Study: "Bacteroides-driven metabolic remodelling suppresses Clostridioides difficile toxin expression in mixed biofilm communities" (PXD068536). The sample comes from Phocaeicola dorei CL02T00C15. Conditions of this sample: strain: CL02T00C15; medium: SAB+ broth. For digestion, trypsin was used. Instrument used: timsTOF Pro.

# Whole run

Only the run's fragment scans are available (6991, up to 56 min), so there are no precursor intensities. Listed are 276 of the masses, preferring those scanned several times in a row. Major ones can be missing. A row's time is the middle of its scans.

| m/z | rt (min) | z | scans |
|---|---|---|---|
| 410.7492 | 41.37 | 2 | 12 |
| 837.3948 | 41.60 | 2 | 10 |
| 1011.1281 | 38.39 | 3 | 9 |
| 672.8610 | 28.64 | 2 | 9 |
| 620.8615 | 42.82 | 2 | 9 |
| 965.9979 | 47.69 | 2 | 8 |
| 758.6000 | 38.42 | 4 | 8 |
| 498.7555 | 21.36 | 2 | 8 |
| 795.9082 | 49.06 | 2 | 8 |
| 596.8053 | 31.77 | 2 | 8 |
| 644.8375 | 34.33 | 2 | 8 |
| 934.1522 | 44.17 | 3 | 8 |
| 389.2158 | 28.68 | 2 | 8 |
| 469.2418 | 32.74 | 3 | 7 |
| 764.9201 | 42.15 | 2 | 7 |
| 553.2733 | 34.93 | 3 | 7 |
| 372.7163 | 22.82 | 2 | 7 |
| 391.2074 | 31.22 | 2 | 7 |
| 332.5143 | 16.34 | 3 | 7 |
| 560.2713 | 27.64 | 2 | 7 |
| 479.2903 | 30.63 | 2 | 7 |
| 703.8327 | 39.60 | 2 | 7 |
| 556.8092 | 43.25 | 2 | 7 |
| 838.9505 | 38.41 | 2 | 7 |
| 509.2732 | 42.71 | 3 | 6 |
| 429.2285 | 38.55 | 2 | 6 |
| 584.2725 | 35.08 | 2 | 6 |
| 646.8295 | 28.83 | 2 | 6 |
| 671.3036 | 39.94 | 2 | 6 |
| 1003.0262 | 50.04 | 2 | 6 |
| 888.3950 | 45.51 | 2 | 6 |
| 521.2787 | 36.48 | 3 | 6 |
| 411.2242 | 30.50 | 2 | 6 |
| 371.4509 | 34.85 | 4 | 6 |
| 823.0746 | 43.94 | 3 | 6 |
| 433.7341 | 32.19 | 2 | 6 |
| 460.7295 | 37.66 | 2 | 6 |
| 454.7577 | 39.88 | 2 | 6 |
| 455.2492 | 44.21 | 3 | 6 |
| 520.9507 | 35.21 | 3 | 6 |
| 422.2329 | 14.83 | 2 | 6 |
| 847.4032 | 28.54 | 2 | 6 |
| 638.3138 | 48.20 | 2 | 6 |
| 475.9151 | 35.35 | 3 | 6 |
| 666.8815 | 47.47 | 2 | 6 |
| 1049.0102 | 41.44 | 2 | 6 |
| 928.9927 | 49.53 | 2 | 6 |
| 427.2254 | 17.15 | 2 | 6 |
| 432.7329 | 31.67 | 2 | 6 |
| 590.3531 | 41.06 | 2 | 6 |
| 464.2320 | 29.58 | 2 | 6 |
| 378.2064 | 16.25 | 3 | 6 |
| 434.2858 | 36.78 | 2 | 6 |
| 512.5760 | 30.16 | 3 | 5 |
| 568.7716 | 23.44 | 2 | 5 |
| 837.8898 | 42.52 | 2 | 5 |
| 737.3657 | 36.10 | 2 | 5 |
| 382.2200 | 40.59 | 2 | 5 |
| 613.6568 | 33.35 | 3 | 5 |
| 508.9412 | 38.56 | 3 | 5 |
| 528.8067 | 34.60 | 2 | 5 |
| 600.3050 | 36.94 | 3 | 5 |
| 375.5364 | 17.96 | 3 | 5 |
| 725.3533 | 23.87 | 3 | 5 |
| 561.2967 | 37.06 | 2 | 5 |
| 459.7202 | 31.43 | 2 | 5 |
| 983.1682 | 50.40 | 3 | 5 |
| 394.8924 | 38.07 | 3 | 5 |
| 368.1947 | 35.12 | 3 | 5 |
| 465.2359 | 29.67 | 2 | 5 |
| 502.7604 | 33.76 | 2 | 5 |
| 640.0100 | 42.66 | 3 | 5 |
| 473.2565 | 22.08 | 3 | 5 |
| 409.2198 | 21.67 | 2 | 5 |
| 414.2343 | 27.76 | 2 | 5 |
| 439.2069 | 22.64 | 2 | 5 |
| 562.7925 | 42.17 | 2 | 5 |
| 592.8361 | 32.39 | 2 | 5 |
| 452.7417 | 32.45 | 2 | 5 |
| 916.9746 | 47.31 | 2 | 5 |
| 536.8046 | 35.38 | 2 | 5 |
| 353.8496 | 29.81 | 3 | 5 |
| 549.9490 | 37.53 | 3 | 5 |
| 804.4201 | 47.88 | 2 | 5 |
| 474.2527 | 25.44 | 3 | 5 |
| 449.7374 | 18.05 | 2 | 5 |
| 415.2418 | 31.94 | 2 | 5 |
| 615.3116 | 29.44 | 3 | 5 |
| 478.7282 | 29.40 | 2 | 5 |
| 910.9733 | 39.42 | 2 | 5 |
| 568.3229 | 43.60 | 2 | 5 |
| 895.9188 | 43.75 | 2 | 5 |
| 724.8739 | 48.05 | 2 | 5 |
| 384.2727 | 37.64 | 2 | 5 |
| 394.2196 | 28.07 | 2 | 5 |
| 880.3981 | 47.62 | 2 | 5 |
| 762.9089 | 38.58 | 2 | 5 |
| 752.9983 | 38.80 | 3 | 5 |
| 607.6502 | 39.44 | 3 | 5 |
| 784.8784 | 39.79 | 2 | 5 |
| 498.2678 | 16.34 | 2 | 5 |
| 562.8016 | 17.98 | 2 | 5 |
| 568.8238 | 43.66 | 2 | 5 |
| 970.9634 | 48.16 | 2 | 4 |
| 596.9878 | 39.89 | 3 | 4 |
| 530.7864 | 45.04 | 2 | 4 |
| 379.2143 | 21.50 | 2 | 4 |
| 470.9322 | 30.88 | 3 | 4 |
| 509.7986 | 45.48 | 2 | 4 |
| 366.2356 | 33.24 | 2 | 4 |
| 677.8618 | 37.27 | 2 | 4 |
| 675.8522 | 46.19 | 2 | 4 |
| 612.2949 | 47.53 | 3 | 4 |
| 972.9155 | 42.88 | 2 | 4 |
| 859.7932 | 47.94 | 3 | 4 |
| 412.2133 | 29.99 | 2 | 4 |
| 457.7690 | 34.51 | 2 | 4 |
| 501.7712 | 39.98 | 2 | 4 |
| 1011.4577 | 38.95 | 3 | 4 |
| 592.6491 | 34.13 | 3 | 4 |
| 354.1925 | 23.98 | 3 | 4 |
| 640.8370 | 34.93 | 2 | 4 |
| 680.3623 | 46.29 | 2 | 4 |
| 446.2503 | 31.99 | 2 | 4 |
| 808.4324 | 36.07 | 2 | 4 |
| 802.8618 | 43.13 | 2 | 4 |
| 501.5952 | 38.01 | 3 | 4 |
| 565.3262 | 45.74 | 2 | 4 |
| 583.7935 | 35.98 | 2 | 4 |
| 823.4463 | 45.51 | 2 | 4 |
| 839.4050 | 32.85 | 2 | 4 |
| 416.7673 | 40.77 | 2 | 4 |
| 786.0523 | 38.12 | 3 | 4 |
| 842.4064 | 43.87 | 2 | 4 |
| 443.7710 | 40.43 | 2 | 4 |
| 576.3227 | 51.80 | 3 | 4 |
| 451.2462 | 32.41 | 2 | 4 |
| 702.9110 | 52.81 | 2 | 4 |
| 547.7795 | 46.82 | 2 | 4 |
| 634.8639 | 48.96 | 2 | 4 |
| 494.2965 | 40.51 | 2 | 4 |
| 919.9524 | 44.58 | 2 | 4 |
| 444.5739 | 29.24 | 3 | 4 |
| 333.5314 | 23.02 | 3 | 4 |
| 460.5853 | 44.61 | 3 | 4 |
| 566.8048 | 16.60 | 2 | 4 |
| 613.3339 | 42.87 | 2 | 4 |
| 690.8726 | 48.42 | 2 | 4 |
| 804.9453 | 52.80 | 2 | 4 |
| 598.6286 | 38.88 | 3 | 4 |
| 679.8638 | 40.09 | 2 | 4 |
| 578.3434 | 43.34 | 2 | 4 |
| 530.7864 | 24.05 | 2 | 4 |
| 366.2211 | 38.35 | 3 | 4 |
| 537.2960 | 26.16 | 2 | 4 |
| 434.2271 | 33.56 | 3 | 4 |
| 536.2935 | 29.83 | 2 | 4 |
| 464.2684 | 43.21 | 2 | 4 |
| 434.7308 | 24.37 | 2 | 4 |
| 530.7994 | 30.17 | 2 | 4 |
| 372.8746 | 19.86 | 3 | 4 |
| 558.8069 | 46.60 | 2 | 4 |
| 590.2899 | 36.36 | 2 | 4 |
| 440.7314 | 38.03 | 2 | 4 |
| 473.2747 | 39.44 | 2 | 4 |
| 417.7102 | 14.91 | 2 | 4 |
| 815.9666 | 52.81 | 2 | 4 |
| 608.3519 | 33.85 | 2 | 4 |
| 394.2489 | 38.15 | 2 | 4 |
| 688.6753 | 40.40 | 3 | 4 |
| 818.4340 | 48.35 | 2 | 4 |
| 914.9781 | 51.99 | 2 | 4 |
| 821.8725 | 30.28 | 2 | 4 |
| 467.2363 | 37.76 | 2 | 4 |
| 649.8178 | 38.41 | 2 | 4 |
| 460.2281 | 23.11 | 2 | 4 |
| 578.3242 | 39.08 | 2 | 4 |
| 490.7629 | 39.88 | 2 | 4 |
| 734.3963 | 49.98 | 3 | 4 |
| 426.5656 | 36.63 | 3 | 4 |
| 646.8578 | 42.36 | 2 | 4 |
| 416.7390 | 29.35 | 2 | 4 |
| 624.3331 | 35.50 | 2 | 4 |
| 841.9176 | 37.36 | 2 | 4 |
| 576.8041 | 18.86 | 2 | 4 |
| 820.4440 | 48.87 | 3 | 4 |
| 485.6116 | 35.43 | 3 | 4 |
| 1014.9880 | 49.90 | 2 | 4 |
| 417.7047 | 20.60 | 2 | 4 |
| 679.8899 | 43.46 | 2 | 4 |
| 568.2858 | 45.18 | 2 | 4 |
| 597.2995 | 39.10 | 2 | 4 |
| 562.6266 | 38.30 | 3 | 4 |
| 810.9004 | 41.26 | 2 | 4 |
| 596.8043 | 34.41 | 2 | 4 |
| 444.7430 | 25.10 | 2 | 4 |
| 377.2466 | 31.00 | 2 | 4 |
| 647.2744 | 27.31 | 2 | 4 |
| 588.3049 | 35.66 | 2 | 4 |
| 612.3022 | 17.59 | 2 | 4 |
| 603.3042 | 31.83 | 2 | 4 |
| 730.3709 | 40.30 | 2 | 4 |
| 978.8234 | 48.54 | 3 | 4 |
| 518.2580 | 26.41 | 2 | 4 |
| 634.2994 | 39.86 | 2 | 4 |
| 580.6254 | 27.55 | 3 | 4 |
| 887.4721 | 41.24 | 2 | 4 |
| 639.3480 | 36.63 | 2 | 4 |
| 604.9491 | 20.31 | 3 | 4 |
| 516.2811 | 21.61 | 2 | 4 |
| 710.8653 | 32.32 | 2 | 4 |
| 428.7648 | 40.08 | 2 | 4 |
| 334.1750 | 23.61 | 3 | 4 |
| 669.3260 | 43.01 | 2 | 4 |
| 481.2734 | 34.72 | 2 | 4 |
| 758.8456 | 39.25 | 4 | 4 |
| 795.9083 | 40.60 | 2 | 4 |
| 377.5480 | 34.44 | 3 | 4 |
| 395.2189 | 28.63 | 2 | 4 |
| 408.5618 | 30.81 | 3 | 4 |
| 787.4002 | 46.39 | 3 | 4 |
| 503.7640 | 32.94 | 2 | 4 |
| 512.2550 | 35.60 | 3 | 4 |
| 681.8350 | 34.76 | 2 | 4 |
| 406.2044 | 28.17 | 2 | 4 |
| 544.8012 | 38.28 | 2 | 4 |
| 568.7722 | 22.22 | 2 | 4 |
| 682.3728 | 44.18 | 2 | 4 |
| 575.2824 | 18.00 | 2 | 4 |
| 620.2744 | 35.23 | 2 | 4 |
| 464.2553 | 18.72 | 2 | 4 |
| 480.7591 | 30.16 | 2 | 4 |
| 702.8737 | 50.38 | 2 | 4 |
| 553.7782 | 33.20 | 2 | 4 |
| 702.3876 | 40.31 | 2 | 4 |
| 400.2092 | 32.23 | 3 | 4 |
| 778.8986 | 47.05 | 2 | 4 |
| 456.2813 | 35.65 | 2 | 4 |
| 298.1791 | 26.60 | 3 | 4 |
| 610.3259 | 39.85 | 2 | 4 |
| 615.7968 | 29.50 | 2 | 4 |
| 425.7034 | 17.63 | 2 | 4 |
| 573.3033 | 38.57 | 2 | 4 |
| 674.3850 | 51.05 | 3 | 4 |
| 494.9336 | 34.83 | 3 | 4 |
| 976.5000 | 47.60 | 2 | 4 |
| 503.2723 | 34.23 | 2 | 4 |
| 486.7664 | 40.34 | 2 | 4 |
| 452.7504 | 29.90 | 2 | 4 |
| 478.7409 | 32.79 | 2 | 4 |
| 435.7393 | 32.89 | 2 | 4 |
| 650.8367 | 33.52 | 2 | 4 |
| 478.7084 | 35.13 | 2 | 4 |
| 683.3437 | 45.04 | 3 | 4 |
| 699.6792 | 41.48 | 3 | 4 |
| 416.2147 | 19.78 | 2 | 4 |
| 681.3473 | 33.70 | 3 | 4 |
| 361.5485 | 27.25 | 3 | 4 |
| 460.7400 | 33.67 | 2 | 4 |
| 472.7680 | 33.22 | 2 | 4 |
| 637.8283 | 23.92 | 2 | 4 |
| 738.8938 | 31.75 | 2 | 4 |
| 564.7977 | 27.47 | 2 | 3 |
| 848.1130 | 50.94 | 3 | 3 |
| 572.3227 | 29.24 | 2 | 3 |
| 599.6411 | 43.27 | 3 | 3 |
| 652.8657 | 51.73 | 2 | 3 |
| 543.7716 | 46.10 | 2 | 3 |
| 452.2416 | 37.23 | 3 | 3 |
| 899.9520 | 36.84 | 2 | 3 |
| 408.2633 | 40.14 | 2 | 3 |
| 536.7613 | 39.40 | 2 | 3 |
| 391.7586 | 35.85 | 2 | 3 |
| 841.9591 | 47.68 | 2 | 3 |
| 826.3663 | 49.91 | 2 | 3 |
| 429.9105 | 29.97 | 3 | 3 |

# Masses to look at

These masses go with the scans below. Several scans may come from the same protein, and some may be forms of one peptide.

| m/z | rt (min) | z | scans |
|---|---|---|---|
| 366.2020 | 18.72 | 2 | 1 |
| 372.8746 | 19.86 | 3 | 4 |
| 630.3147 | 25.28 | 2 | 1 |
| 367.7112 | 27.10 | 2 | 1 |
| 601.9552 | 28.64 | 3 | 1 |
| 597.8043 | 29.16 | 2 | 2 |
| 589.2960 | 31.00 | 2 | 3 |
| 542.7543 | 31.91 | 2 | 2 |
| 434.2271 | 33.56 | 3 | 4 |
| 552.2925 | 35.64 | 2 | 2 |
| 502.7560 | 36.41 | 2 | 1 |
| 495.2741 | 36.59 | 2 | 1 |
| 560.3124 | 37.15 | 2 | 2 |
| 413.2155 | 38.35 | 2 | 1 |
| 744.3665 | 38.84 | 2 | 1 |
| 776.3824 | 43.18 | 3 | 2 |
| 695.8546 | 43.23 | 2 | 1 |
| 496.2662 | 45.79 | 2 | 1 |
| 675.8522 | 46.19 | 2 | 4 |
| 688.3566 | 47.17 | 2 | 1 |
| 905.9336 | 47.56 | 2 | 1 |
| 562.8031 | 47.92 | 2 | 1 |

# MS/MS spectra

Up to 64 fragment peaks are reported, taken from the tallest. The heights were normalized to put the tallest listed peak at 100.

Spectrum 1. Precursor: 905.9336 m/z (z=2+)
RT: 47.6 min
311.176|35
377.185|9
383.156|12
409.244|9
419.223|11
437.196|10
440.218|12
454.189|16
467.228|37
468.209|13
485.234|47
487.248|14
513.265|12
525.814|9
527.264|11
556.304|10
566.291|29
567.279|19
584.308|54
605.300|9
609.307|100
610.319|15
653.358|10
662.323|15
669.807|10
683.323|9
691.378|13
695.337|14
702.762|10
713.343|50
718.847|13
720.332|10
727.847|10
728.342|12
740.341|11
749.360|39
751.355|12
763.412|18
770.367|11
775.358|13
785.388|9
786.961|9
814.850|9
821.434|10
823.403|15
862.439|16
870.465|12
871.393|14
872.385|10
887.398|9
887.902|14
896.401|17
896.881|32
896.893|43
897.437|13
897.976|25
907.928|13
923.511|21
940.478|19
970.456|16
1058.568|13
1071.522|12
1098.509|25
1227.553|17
Best hit: EGGIQVEGAVMMPAYMK (confidence 0.99)
Fragment annotation: b5-18 = 467.228, b5-17 = 468.209, b5 = 485.234, b6-18 = 566.291, b6-17 = 567.279, b6 = 584.308, y5 = 609.307, b7-18 = 695.337, b7 = 713.343, y13-18^2 = 718.847, y13^2 = 727.847, y13^2 M+1 = 728.342, y6 = 740.341, b8 = 770.367, b9-18 = 823.403, y7 = 871.393, b10 = 940.478, y8 = 970.456, b11 = 1071.522, y10 = 1098.509, y11 = 1227.553

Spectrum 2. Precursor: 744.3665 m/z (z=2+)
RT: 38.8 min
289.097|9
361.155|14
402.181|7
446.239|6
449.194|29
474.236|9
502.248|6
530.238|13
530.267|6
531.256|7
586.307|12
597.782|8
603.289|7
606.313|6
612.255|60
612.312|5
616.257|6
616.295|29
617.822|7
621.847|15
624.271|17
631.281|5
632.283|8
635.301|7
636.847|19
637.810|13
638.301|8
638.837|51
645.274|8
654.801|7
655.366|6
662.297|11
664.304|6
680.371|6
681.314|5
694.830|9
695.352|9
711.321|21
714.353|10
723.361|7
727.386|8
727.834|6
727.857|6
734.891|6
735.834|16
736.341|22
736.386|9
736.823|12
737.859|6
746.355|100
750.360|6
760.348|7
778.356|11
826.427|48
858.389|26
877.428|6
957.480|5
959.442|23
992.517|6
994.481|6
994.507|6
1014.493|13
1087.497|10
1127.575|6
Best hit: VNM[Oxidation]LGMPLPNEEK (confidence 0.99)
Fragment annotation: b3 = 361.155, a4 = 446.239, b4 = 474.236, b5 = 531.256, y5 = 616.295, y11^2 = 637.810, b6-17 = 645.274, b6 = 662.297, y12^2 = 694.830, b7-64 = 695.352, y7 = 826.427, y8 = 957.480, y9 = 1014.493, y10 = 1127.575

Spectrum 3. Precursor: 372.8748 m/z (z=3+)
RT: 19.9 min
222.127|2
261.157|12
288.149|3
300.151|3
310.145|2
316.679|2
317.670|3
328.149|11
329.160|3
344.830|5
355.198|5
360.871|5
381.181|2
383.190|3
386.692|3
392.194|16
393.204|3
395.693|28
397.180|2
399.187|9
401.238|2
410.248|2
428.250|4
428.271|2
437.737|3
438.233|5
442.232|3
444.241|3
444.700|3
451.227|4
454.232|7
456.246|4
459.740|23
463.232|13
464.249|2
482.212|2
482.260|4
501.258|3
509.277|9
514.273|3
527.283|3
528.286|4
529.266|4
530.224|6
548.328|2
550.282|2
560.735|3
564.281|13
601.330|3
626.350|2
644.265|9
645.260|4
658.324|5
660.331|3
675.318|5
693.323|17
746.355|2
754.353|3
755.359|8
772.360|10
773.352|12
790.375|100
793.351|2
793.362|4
Best hit: VVKPETAMNK (confidence 0.99)
Fragment annotation: y2 = 261.157, int(PET) = 328.149, int(KPE) = 355.198, y7-18^2 = 386.692, y3 = 392.194, y7^2 = 395.693, int(PETA) = 399.187, y8-17^2 = 451.227, int(KPET) = 456.246, y8^2 = 459.740, y4 = 463.232, y9^2 = 509.277, int(PETAM) = 530.224, y5 = 564.281, y6-18 = 675.318, y6 = 693.323, y7-18 = 772.360, y7-17 = 773.352, y7 = 790.375

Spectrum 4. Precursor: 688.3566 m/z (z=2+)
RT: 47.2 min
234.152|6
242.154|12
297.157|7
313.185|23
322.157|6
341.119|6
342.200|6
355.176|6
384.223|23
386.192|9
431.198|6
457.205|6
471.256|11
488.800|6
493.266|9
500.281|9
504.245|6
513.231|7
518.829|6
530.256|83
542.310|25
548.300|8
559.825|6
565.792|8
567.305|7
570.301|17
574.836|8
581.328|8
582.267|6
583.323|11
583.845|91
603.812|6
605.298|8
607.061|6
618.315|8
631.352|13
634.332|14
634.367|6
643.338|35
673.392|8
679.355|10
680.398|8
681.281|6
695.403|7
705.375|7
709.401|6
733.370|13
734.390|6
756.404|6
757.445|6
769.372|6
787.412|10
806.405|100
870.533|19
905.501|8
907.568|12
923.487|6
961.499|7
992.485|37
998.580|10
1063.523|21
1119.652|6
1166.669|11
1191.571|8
Best hit: ALGAAWYLPEER (confidence 0.99)
Fragment annotation: b3 = 242.154, b4 = 313.185, b5 = 384.223, y4-17 = 513.231, y4 = 530.256, a6 = 542.310, b6 = 570.301, y5 = 643.338, parent-18^2 = 679.355, a7 = 705.375, b7 = 733.370, y6 = 806.405, y7 = 992.485, y8 = 1063.523, y10 = 1191.571

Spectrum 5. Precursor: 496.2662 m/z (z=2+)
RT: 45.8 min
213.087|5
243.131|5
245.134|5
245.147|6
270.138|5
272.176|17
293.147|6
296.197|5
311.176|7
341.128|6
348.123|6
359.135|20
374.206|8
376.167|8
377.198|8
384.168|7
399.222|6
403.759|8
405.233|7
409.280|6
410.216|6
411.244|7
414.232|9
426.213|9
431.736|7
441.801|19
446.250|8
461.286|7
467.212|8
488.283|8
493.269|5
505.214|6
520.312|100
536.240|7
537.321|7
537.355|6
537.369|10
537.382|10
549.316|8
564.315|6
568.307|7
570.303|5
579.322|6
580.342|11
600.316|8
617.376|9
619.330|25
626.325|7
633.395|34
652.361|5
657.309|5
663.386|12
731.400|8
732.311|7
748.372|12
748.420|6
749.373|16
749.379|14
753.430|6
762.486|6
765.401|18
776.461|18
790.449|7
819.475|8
Best hit: GDWLPIYK (confidence 0.90)
Fragment annotation: y2-17 = 293.147, b3-18 = 341.128, b3 = 359.135, int(PIY) = 374.206, y4 = 520.312, y5 = 633.395, y6 = 819.475

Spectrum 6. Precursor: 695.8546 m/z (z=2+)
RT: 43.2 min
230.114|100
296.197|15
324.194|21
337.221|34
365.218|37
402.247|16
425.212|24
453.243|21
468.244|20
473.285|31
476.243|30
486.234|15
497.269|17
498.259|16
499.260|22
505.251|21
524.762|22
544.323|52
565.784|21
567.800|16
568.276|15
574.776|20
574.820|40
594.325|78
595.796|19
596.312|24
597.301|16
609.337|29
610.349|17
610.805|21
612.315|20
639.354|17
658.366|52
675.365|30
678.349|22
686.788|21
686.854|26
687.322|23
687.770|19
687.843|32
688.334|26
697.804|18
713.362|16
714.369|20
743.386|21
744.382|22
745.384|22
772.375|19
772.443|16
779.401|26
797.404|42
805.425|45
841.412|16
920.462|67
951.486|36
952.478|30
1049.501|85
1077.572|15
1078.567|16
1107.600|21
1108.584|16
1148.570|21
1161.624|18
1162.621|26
Best hit: ELVEDFNAALNR (confidence 0.99)
Fragment annotation: b3-18 = 324.194, y3 = 402.247, y4 = 473.285, y5 = 544.323, y10-18^2 = 565.784, y6 = 658.366, parent-18^2 = 686.854, y8 = 920.462, y9 = 1049.501, y10 = 1148.570

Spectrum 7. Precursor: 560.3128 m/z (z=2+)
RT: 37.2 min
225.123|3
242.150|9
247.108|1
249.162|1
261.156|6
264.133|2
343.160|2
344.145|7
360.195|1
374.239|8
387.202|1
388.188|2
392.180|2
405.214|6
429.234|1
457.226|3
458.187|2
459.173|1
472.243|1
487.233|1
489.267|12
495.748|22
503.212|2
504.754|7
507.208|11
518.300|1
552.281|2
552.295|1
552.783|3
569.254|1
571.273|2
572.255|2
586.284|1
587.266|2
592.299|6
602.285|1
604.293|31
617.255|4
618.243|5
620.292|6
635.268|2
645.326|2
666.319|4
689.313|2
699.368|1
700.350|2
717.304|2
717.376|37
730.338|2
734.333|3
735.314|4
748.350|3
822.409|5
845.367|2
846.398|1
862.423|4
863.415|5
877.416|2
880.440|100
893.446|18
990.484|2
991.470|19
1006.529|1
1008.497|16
Best hit: LIAGVNETFR (confidence 0.90)
Fragment annotation: y4 = 552.281, y5 = 666.319, y7 = 822.409, y8 = 893.446, y9 = 1006.529
Likely co-fragmented peptide: IQYLDDLNK, charge 2, m/z 561.30; its peaks: b2 = 242.150, y2 = 261.156, y3 = 374.239, b3 = 405.214, y4 = 489.267, b4 = 518.300, y5 = 604.293, y6 = 717.376, b6 = 748.350, y7 = 880.440, y8 = 1008.497

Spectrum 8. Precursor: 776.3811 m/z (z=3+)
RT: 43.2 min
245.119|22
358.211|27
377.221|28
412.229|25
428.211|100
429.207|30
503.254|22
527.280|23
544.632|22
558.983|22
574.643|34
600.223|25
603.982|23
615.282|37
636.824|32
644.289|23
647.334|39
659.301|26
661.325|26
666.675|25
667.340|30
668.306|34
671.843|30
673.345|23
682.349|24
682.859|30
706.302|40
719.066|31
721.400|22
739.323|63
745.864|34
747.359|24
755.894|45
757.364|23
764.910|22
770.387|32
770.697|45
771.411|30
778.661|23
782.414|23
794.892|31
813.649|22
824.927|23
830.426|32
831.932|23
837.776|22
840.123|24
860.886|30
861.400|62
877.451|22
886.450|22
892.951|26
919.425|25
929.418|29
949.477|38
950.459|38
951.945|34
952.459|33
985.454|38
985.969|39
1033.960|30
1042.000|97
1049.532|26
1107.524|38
Best hit: IMLLNNEEKGEAFVAENYDK (confidence 0.90)
Fragment annotation: b3 = 358.211, b12^2 = 671.843, b6-17 = 682.349, y6 = 739.323, parent-18^3 = 770.387, parent-17^3 = 770.697, b14^2 = 794.892, b15^2 = 830.426, y8 = 985.454, y18^2 = 1042.000, y19^2 = 1107.524

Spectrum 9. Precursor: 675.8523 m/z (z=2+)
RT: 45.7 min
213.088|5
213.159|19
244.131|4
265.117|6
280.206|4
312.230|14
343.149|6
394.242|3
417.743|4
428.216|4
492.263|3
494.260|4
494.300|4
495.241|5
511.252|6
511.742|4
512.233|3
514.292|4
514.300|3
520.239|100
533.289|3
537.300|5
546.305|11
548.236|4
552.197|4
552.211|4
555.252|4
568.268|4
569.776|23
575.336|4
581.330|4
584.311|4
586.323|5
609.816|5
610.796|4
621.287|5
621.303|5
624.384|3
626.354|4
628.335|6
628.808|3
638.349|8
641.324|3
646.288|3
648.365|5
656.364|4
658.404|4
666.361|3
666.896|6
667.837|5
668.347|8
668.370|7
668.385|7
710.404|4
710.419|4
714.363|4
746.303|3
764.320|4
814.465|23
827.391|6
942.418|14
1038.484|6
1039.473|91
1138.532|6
Best hit: VLVPN[Deamidated]GEFFAEK (confidence 0.99)
Fragment annotation: int(PN[Deamidated]) = 213.088, b2 = 213.159, b3 = 312.230, y4 = 494.260, y9^2 = 520.239, y10^2 = 569.776, b6 = 581.330, y5 = 641.324, y7 = 827.391, y8 = 942.418, y9 = 1039.473, y10 = 1138.532

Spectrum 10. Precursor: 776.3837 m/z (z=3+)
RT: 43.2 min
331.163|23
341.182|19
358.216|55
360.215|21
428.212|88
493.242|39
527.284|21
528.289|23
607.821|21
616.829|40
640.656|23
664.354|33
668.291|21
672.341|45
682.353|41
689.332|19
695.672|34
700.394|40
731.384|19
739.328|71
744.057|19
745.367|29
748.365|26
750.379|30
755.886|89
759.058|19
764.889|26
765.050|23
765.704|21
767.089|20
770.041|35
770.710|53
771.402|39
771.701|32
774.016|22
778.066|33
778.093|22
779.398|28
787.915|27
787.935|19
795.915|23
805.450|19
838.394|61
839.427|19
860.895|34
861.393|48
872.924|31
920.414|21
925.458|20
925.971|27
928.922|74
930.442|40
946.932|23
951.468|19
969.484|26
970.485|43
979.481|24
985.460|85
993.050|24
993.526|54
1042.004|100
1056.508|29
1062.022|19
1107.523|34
The same precursor as scan 8 and at about the same time. Recurring here: that scan's b3, y6, y8, y18^2 and y19^2.
Best hit: IMLLNNEEKGEAFVAENYDK (confidence 0.90)
Fragment annotation: b3 = 358.216, y8^2 = 493.242, y5 = 668.291, b6-17 = 682.353, y6 = 739.328, b13^2 = 745.367, parent-17^3 = 770.710, y7 = 838.394, y16-17^2 = 920.414, y16^2 = 928.922, y8 = 985.460, y18^2 = 1042.004, y9 = 1056.508, y19^2 = 1107.523

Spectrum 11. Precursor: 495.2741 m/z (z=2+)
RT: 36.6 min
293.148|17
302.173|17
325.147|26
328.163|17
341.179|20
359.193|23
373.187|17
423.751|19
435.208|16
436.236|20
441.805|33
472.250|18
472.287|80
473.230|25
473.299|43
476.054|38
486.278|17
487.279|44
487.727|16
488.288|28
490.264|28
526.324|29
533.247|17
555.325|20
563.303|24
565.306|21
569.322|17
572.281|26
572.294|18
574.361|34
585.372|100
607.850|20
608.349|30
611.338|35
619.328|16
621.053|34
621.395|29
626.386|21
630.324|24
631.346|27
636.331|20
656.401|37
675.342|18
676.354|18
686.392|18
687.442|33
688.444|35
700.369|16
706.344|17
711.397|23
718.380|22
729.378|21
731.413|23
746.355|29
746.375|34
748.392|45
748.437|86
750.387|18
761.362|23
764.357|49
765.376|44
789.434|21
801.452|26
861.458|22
Best hit: SGPYLISPR (confidence 0.50) or SGPYLLSPR (confidence 0.50)
I/L variants: identical fragment masses.
Fragment annotation, taking the likeliest candidate: y4 = 472.287, y5 = 585.372, b6 = 631.346, b7-18 = 700.369, b7 = 718.380, y6-17 = 731.413, y6 = 748.437

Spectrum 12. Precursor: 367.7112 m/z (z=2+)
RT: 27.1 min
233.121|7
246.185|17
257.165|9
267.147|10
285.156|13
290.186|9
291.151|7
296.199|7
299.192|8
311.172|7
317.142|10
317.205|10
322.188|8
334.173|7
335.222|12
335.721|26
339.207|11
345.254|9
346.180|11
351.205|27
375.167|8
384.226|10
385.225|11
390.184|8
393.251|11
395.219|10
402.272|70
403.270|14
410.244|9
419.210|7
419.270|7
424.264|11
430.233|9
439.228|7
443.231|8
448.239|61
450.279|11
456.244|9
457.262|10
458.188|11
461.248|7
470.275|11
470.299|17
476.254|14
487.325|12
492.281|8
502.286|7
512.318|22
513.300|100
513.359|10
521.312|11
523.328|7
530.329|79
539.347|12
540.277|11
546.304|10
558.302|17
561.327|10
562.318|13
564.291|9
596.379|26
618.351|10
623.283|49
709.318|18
Best hit: GFQGVVK (confidence 0.99)
Fragment annotation: y2 = 246.185, y6^2 = 339.207, y3 = 345.254, int(QGVV) = 384.226, b4 = 390.184, y4 = 402.272, y5-17 = 513.300, y5 = 530.329

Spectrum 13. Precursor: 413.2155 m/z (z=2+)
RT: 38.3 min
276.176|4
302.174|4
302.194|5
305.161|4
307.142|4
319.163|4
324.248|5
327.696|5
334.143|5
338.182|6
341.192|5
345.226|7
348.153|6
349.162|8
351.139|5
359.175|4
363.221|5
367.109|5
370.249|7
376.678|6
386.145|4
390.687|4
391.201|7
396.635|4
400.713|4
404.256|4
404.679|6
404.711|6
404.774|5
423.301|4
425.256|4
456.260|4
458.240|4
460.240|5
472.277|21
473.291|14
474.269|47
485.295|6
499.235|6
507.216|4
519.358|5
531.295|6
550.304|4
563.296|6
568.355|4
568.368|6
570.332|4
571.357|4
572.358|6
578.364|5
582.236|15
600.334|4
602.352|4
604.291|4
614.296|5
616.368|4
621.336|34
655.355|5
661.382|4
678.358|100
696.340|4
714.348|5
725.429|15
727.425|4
Best hit: FGFEVAR (confidence 0.95)
Fragment annotation: int(GFE) = 334.143, y3 = 345.226, y4-18 = 456.260, y4 = 474.269, y5 = 621.336, y6 = 678.358

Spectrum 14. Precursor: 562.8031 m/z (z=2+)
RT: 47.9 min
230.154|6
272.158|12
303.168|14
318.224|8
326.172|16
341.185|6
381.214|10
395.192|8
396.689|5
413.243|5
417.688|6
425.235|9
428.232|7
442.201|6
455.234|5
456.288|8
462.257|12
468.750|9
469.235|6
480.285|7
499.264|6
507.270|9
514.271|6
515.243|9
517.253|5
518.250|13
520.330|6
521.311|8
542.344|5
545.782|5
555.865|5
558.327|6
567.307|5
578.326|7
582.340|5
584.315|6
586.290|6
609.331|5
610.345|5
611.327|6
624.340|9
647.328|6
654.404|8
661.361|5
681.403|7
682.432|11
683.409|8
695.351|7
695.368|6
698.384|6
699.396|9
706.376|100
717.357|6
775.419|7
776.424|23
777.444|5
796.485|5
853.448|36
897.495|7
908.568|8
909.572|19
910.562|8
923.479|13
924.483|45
Best hit: SLAFPEVSFK (confidence 0.99)
Fragment annotation: b3 = 272.158, int(PEV) = 326.172, y3 = 381.214, y4 = 480.285, y5 = 609.331, y6 = 706.376, y7 = 853.448, y8 = 924.483

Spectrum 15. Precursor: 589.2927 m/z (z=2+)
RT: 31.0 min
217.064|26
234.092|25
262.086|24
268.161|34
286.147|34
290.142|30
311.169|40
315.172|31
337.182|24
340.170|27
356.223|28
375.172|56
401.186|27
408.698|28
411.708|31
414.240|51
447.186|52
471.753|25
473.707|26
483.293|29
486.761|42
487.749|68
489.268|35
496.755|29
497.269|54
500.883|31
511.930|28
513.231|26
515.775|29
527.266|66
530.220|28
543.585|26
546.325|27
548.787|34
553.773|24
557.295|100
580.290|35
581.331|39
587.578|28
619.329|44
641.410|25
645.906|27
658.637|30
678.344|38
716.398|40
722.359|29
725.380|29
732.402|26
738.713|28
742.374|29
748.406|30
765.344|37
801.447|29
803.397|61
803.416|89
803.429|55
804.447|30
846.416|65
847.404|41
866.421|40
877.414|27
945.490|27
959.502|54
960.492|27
Best hit: M[Oxidation]NISLQNVDK (confidence 0.90)
Fragment annotation: a2 = 234.092, b2 = 262.086, b3 = 375.172, parent-18^2 = 580.290, y6 = 716.398, y7 = 803.429

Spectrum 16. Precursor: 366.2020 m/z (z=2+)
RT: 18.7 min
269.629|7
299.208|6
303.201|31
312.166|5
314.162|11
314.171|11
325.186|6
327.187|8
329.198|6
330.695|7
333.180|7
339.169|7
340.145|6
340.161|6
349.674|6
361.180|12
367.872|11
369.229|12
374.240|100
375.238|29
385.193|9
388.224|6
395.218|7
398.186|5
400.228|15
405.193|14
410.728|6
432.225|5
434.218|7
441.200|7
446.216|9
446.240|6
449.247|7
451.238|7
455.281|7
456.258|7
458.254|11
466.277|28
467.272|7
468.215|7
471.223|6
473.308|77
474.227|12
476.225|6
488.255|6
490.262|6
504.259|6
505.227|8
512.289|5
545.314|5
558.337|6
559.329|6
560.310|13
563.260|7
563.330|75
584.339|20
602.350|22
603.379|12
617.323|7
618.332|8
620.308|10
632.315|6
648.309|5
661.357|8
Best hit: EEVAGVK (confidence 0.98)
Fragment annotation: y3 = 303.201, b3-18 = 340.145, y4 = 374.240, b5-18 = 468.215, y5 = 473.308, y6-18 = 584.339, y6 = 602.350

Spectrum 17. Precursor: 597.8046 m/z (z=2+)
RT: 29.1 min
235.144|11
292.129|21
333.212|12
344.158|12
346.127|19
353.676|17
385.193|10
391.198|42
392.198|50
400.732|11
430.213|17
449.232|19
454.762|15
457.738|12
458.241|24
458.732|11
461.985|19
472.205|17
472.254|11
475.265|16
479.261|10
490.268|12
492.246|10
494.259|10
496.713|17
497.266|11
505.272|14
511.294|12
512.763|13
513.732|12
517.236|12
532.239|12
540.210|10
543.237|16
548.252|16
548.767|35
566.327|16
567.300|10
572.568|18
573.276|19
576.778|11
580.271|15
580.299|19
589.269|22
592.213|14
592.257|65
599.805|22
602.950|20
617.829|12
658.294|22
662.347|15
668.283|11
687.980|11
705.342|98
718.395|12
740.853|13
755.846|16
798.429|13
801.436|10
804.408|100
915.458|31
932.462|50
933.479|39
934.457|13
Best hit: VYQVLNDESK (confidence 0.90)
Fragment annotation: a2 = 235.144, b3 = 391.198, y8-18^2 = 457.738, int(LNDE) = 472.205, b4-18 = 472.254, b4 = 490.268, y5 = 592.257, y6 = 705.342, y7 = 804.408, y8 = 932.462

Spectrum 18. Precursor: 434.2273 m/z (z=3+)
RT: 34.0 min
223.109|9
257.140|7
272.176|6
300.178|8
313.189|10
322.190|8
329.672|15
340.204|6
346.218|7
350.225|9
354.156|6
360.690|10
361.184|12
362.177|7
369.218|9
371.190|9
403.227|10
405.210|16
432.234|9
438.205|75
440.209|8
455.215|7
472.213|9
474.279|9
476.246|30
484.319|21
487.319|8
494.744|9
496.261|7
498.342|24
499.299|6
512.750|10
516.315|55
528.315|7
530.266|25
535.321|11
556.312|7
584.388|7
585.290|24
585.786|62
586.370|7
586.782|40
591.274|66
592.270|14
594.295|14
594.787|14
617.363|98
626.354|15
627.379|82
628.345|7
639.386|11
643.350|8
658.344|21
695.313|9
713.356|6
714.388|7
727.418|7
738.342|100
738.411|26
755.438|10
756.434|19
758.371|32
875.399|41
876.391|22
Best hit: IQAIHFDATER (confidence 0.99)
Fragment annotation: b3 = 313.189, int(AIH) = 322.190, y3 = 405.210, y7^2 = 438.205, y4 = 476.246, y8^2 = 494.744, y9^2 = 530.266, y10-18^2 = 585.290, y10-17^2 = 585.786, y5 = 591.274, y10^2 = 594.295, y6 = 738.342, y7 = 875.399

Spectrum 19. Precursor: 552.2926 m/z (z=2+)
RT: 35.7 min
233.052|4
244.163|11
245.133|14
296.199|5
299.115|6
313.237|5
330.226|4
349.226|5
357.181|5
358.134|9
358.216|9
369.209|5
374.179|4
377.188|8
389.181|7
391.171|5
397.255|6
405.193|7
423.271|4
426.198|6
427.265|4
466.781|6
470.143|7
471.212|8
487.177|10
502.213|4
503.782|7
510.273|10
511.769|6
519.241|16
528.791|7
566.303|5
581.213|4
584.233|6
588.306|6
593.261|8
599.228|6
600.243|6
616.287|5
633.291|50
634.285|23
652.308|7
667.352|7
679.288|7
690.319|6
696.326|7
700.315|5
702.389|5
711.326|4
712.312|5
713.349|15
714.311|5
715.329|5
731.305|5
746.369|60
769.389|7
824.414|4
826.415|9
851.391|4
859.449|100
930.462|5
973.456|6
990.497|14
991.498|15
Best hit: IMLLNNEEK (confidence 0.99)
Fragment annotation: b2 = 245.133, a3 = 330.226, int(NNE) = 358.134, b3 = 358.216, y3 = 405.193, int(NNEE) = 487.177, y4-17 = 502.213, y4 = 519.241, y5 = 633.291, y6 = 746.369, y7 = 859.449, y8-17 = 973.456, y8 = 990.497, y8 M+1 = 991.498

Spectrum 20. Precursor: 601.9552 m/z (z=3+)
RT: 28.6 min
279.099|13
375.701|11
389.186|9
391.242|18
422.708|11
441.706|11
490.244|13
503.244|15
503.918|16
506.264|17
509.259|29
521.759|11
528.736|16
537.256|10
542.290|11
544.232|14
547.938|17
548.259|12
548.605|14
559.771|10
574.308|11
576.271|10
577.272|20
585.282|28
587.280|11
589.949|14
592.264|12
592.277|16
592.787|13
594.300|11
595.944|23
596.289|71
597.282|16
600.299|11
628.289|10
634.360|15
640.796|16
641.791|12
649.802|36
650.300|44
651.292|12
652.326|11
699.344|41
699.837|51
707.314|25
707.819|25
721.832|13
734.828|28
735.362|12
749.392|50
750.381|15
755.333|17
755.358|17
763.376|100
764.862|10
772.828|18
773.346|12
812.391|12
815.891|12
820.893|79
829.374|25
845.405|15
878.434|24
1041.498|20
Best hit: YDKVEQYEDKDMIK (confidence 0.99)
Fragment annotation: b2 = 279.099, b3-18 = 389.186, y3 = 391.242, b4 = 506.264, y12^3 = 509.259, y9-18^2 = 576.271, y9^2 = 585.282, parent-18^3 = 595.944, parent-17^3 = 596.289, y5 = 634.360, b10-18^2 = 640.796, b10^2 = 649.802, b10^2 M+1 = 650.300, y11^2 = 699.344, b11^2 = 707.314, b11^2 M+1 = 707.819, y6 = 749.392, b6 = 763.376, b12^2 = 772.828, y13-17^2 = 812.391, y13^2 = 820.893, b13^2 = 829.374, y7 = 878.434, y8 = 1041.498

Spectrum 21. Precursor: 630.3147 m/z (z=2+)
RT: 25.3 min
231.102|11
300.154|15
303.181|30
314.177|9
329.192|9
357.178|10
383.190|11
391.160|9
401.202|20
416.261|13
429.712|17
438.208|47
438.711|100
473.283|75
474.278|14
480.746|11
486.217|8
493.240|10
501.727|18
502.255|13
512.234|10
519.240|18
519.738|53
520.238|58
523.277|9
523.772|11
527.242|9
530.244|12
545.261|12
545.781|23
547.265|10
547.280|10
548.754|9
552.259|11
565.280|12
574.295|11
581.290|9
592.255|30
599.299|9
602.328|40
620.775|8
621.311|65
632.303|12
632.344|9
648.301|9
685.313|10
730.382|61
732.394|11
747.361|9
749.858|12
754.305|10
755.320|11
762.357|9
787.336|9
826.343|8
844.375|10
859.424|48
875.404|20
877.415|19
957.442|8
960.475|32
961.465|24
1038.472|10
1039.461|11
Best hit: LGETEQEGIAGR (confidence 0.99)
Fragment annotation: b3 = 300.154, y3 = 303.181, y7-17^2 = 357.178, b4-18 = 383.190, b4 = 401.202, y4 = 416.261, y5 = 473.283, y9^2 = 480.746, b5-18 = 512.234, b5 = 530.244, y10^2 = 545.261, y6 = 602.328, parent-18^2 = 621.311, y7 = 730.382, b7 = 787.336, b8 = 844.375, y8 = 859.424, b9 = 957.442, y9 = 960.475

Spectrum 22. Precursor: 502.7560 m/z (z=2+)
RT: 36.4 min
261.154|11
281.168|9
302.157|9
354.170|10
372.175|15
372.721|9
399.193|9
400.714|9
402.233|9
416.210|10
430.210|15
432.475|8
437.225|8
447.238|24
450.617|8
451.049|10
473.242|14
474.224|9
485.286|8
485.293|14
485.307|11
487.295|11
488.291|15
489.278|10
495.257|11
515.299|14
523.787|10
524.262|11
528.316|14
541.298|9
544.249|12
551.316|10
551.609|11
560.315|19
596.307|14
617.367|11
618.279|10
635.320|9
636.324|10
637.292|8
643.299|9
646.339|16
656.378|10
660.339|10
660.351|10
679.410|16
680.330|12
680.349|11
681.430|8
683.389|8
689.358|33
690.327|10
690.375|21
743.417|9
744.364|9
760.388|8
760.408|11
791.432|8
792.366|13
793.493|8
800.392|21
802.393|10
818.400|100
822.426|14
Best hit: SVEELWNK (confidence 0.99)
Fragment annotation: y2 = 261.154, int(EEL) = 372.175, y3-17 = 430.210, y4 = 560.315, y5 = 689.358, y6-18 = 800.392, y6 = 818.400

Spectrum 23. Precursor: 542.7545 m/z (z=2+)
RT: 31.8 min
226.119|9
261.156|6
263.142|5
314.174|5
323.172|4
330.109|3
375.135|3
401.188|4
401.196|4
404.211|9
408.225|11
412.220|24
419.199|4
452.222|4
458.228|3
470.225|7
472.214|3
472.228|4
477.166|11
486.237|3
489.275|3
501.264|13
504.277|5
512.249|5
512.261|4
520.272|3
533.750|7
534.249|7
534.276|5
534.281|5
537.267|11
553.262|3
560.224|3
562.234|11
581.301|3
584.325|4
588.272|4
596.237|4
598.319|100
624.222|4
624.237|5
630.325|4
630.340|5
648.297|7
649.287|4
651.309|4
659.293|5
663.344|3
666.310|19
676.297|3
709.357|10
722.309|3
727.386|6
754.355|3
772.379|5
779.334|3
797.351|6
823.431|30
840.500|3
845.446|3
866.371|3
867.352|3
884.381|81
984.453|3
Best hit: TVSMEEFNK (confidence 0.99)
Fragment annotation: y2 = 261.156, b4-18 = 401.188, y3 = 408.225, b4 = 419.199, int(SMEE) = 477.166, parent-18^2 = 533.750, parent-18^2 M+1 = 534.249, y4 = 537.267, y5-18 = 648.297, y5-17 = 649.287, y5 = 666.310, y6-18 = 779.334, y6 = 797.351, y7-18 = 866.371, y7-17 = 867.352, y7 = 884.381

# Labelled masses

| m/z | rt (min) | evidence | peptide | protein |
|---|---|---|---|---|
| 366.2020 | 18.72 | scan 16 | EEVAGVK | tig |
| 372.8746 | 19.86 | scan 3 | VVKPETAMNK | raiA |
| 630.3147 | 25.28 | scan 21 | LGETEQEGIAGR | Multiple inositol polyphosphate phosphatase 1 (A0AA95KXV7) |
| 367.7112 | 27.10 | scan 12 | GFQGVVK | rplC |
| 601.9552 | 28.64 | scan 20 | YDKVEQYEDKDMIK | tig |
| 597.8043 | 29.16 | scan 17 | VYQVLNDESK | Efflux RND transporter periplasmic adaptor subunit (A0AAE4LVJ3) |
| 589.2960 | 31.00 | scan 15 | M[Oxidation]NISLQNVDK | tig |
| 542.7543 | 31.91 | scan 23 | TVSMEEFNK | tig |
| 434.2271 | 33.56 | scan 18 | IQAIHFDATER | raiA |
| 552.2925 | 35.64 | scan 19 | IMLLNNEEK | tig |
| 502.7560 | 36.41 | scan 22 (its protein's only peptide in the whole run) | SVEELWNK | Biotin/lipoyl-binding protein (A0A5C6L4T8) (rests on one peptide) |
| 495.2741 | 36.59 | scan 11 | SGPYLISPR (I or L uncertain) | Glycosidase (A0A412ZH55) |
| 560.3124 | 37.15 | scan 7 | LIAGVNETFR | TolC family protein (A0AAX2QYC5) |
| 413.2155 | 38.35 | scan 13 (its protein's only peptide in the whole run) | FGFEVAR | nuoB (rests on one peptide) |
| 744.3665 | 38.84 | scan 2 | VNM[Oxidation]LGMPLPNEEK | tig |
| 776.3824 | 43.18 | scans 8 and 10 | IMLLNNEEKGEAFVAENYDK | tig |
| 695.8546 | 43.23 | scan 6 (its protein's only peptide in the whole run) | ELVEDFNAALNR | Nitronate monooxygenase (A0A5C6LJG6) (rests on one peptide) |
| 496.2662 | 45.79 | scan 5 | GDWLPIYK | Multiple inositol polyphosphate phosphatase 1 (A0AA95KXV7) |
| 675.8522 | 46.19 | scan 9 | VLVPN[Deamidated]GEFFAEK | raiA |
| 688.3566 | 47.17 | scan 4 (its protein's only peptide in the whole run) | ALGAAWYLPEER | ftsH (rests on one peptide) |
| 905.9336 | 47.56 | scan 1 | EGGIQVEGAVMMPAYMK | tig |
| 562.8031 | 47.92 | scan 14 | SLAFPEVSFK | TolC family protein (A0AAX2QYC5) |

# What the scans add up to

- Scans 1, 2, 8, 10, 15, 16, 19, 20 and 23: 8 peptides of Trigger factor (tig, A0A5C6KD54). These scans cover residues 1-10, 84-96, 156-169, 183-199, 240-246, 329-348 and 440-448 of its 451 residues.
- Scans 3, 9 and 18: 3 peptides of RNA polymerase subunit sigma-54 (raiA, A0A076IZ70). These scans cover residues 5-15, 43-52 and 58-69 of its 99 residues.
- Scans 5 and 21: 2 peptides of Multiple inositol polyphosphate phosphatase 1 (QNN11_07840, A0AA95KXV7). These scans cover residues 114-125 and 198-205 of its 425 residues.
- Scans 7 and 14: 2 peptides of TolC family protein (E1J06_19620, A0AAX2QYC5). These scans cover residues 266-275 and 360-369 of its 417 residues.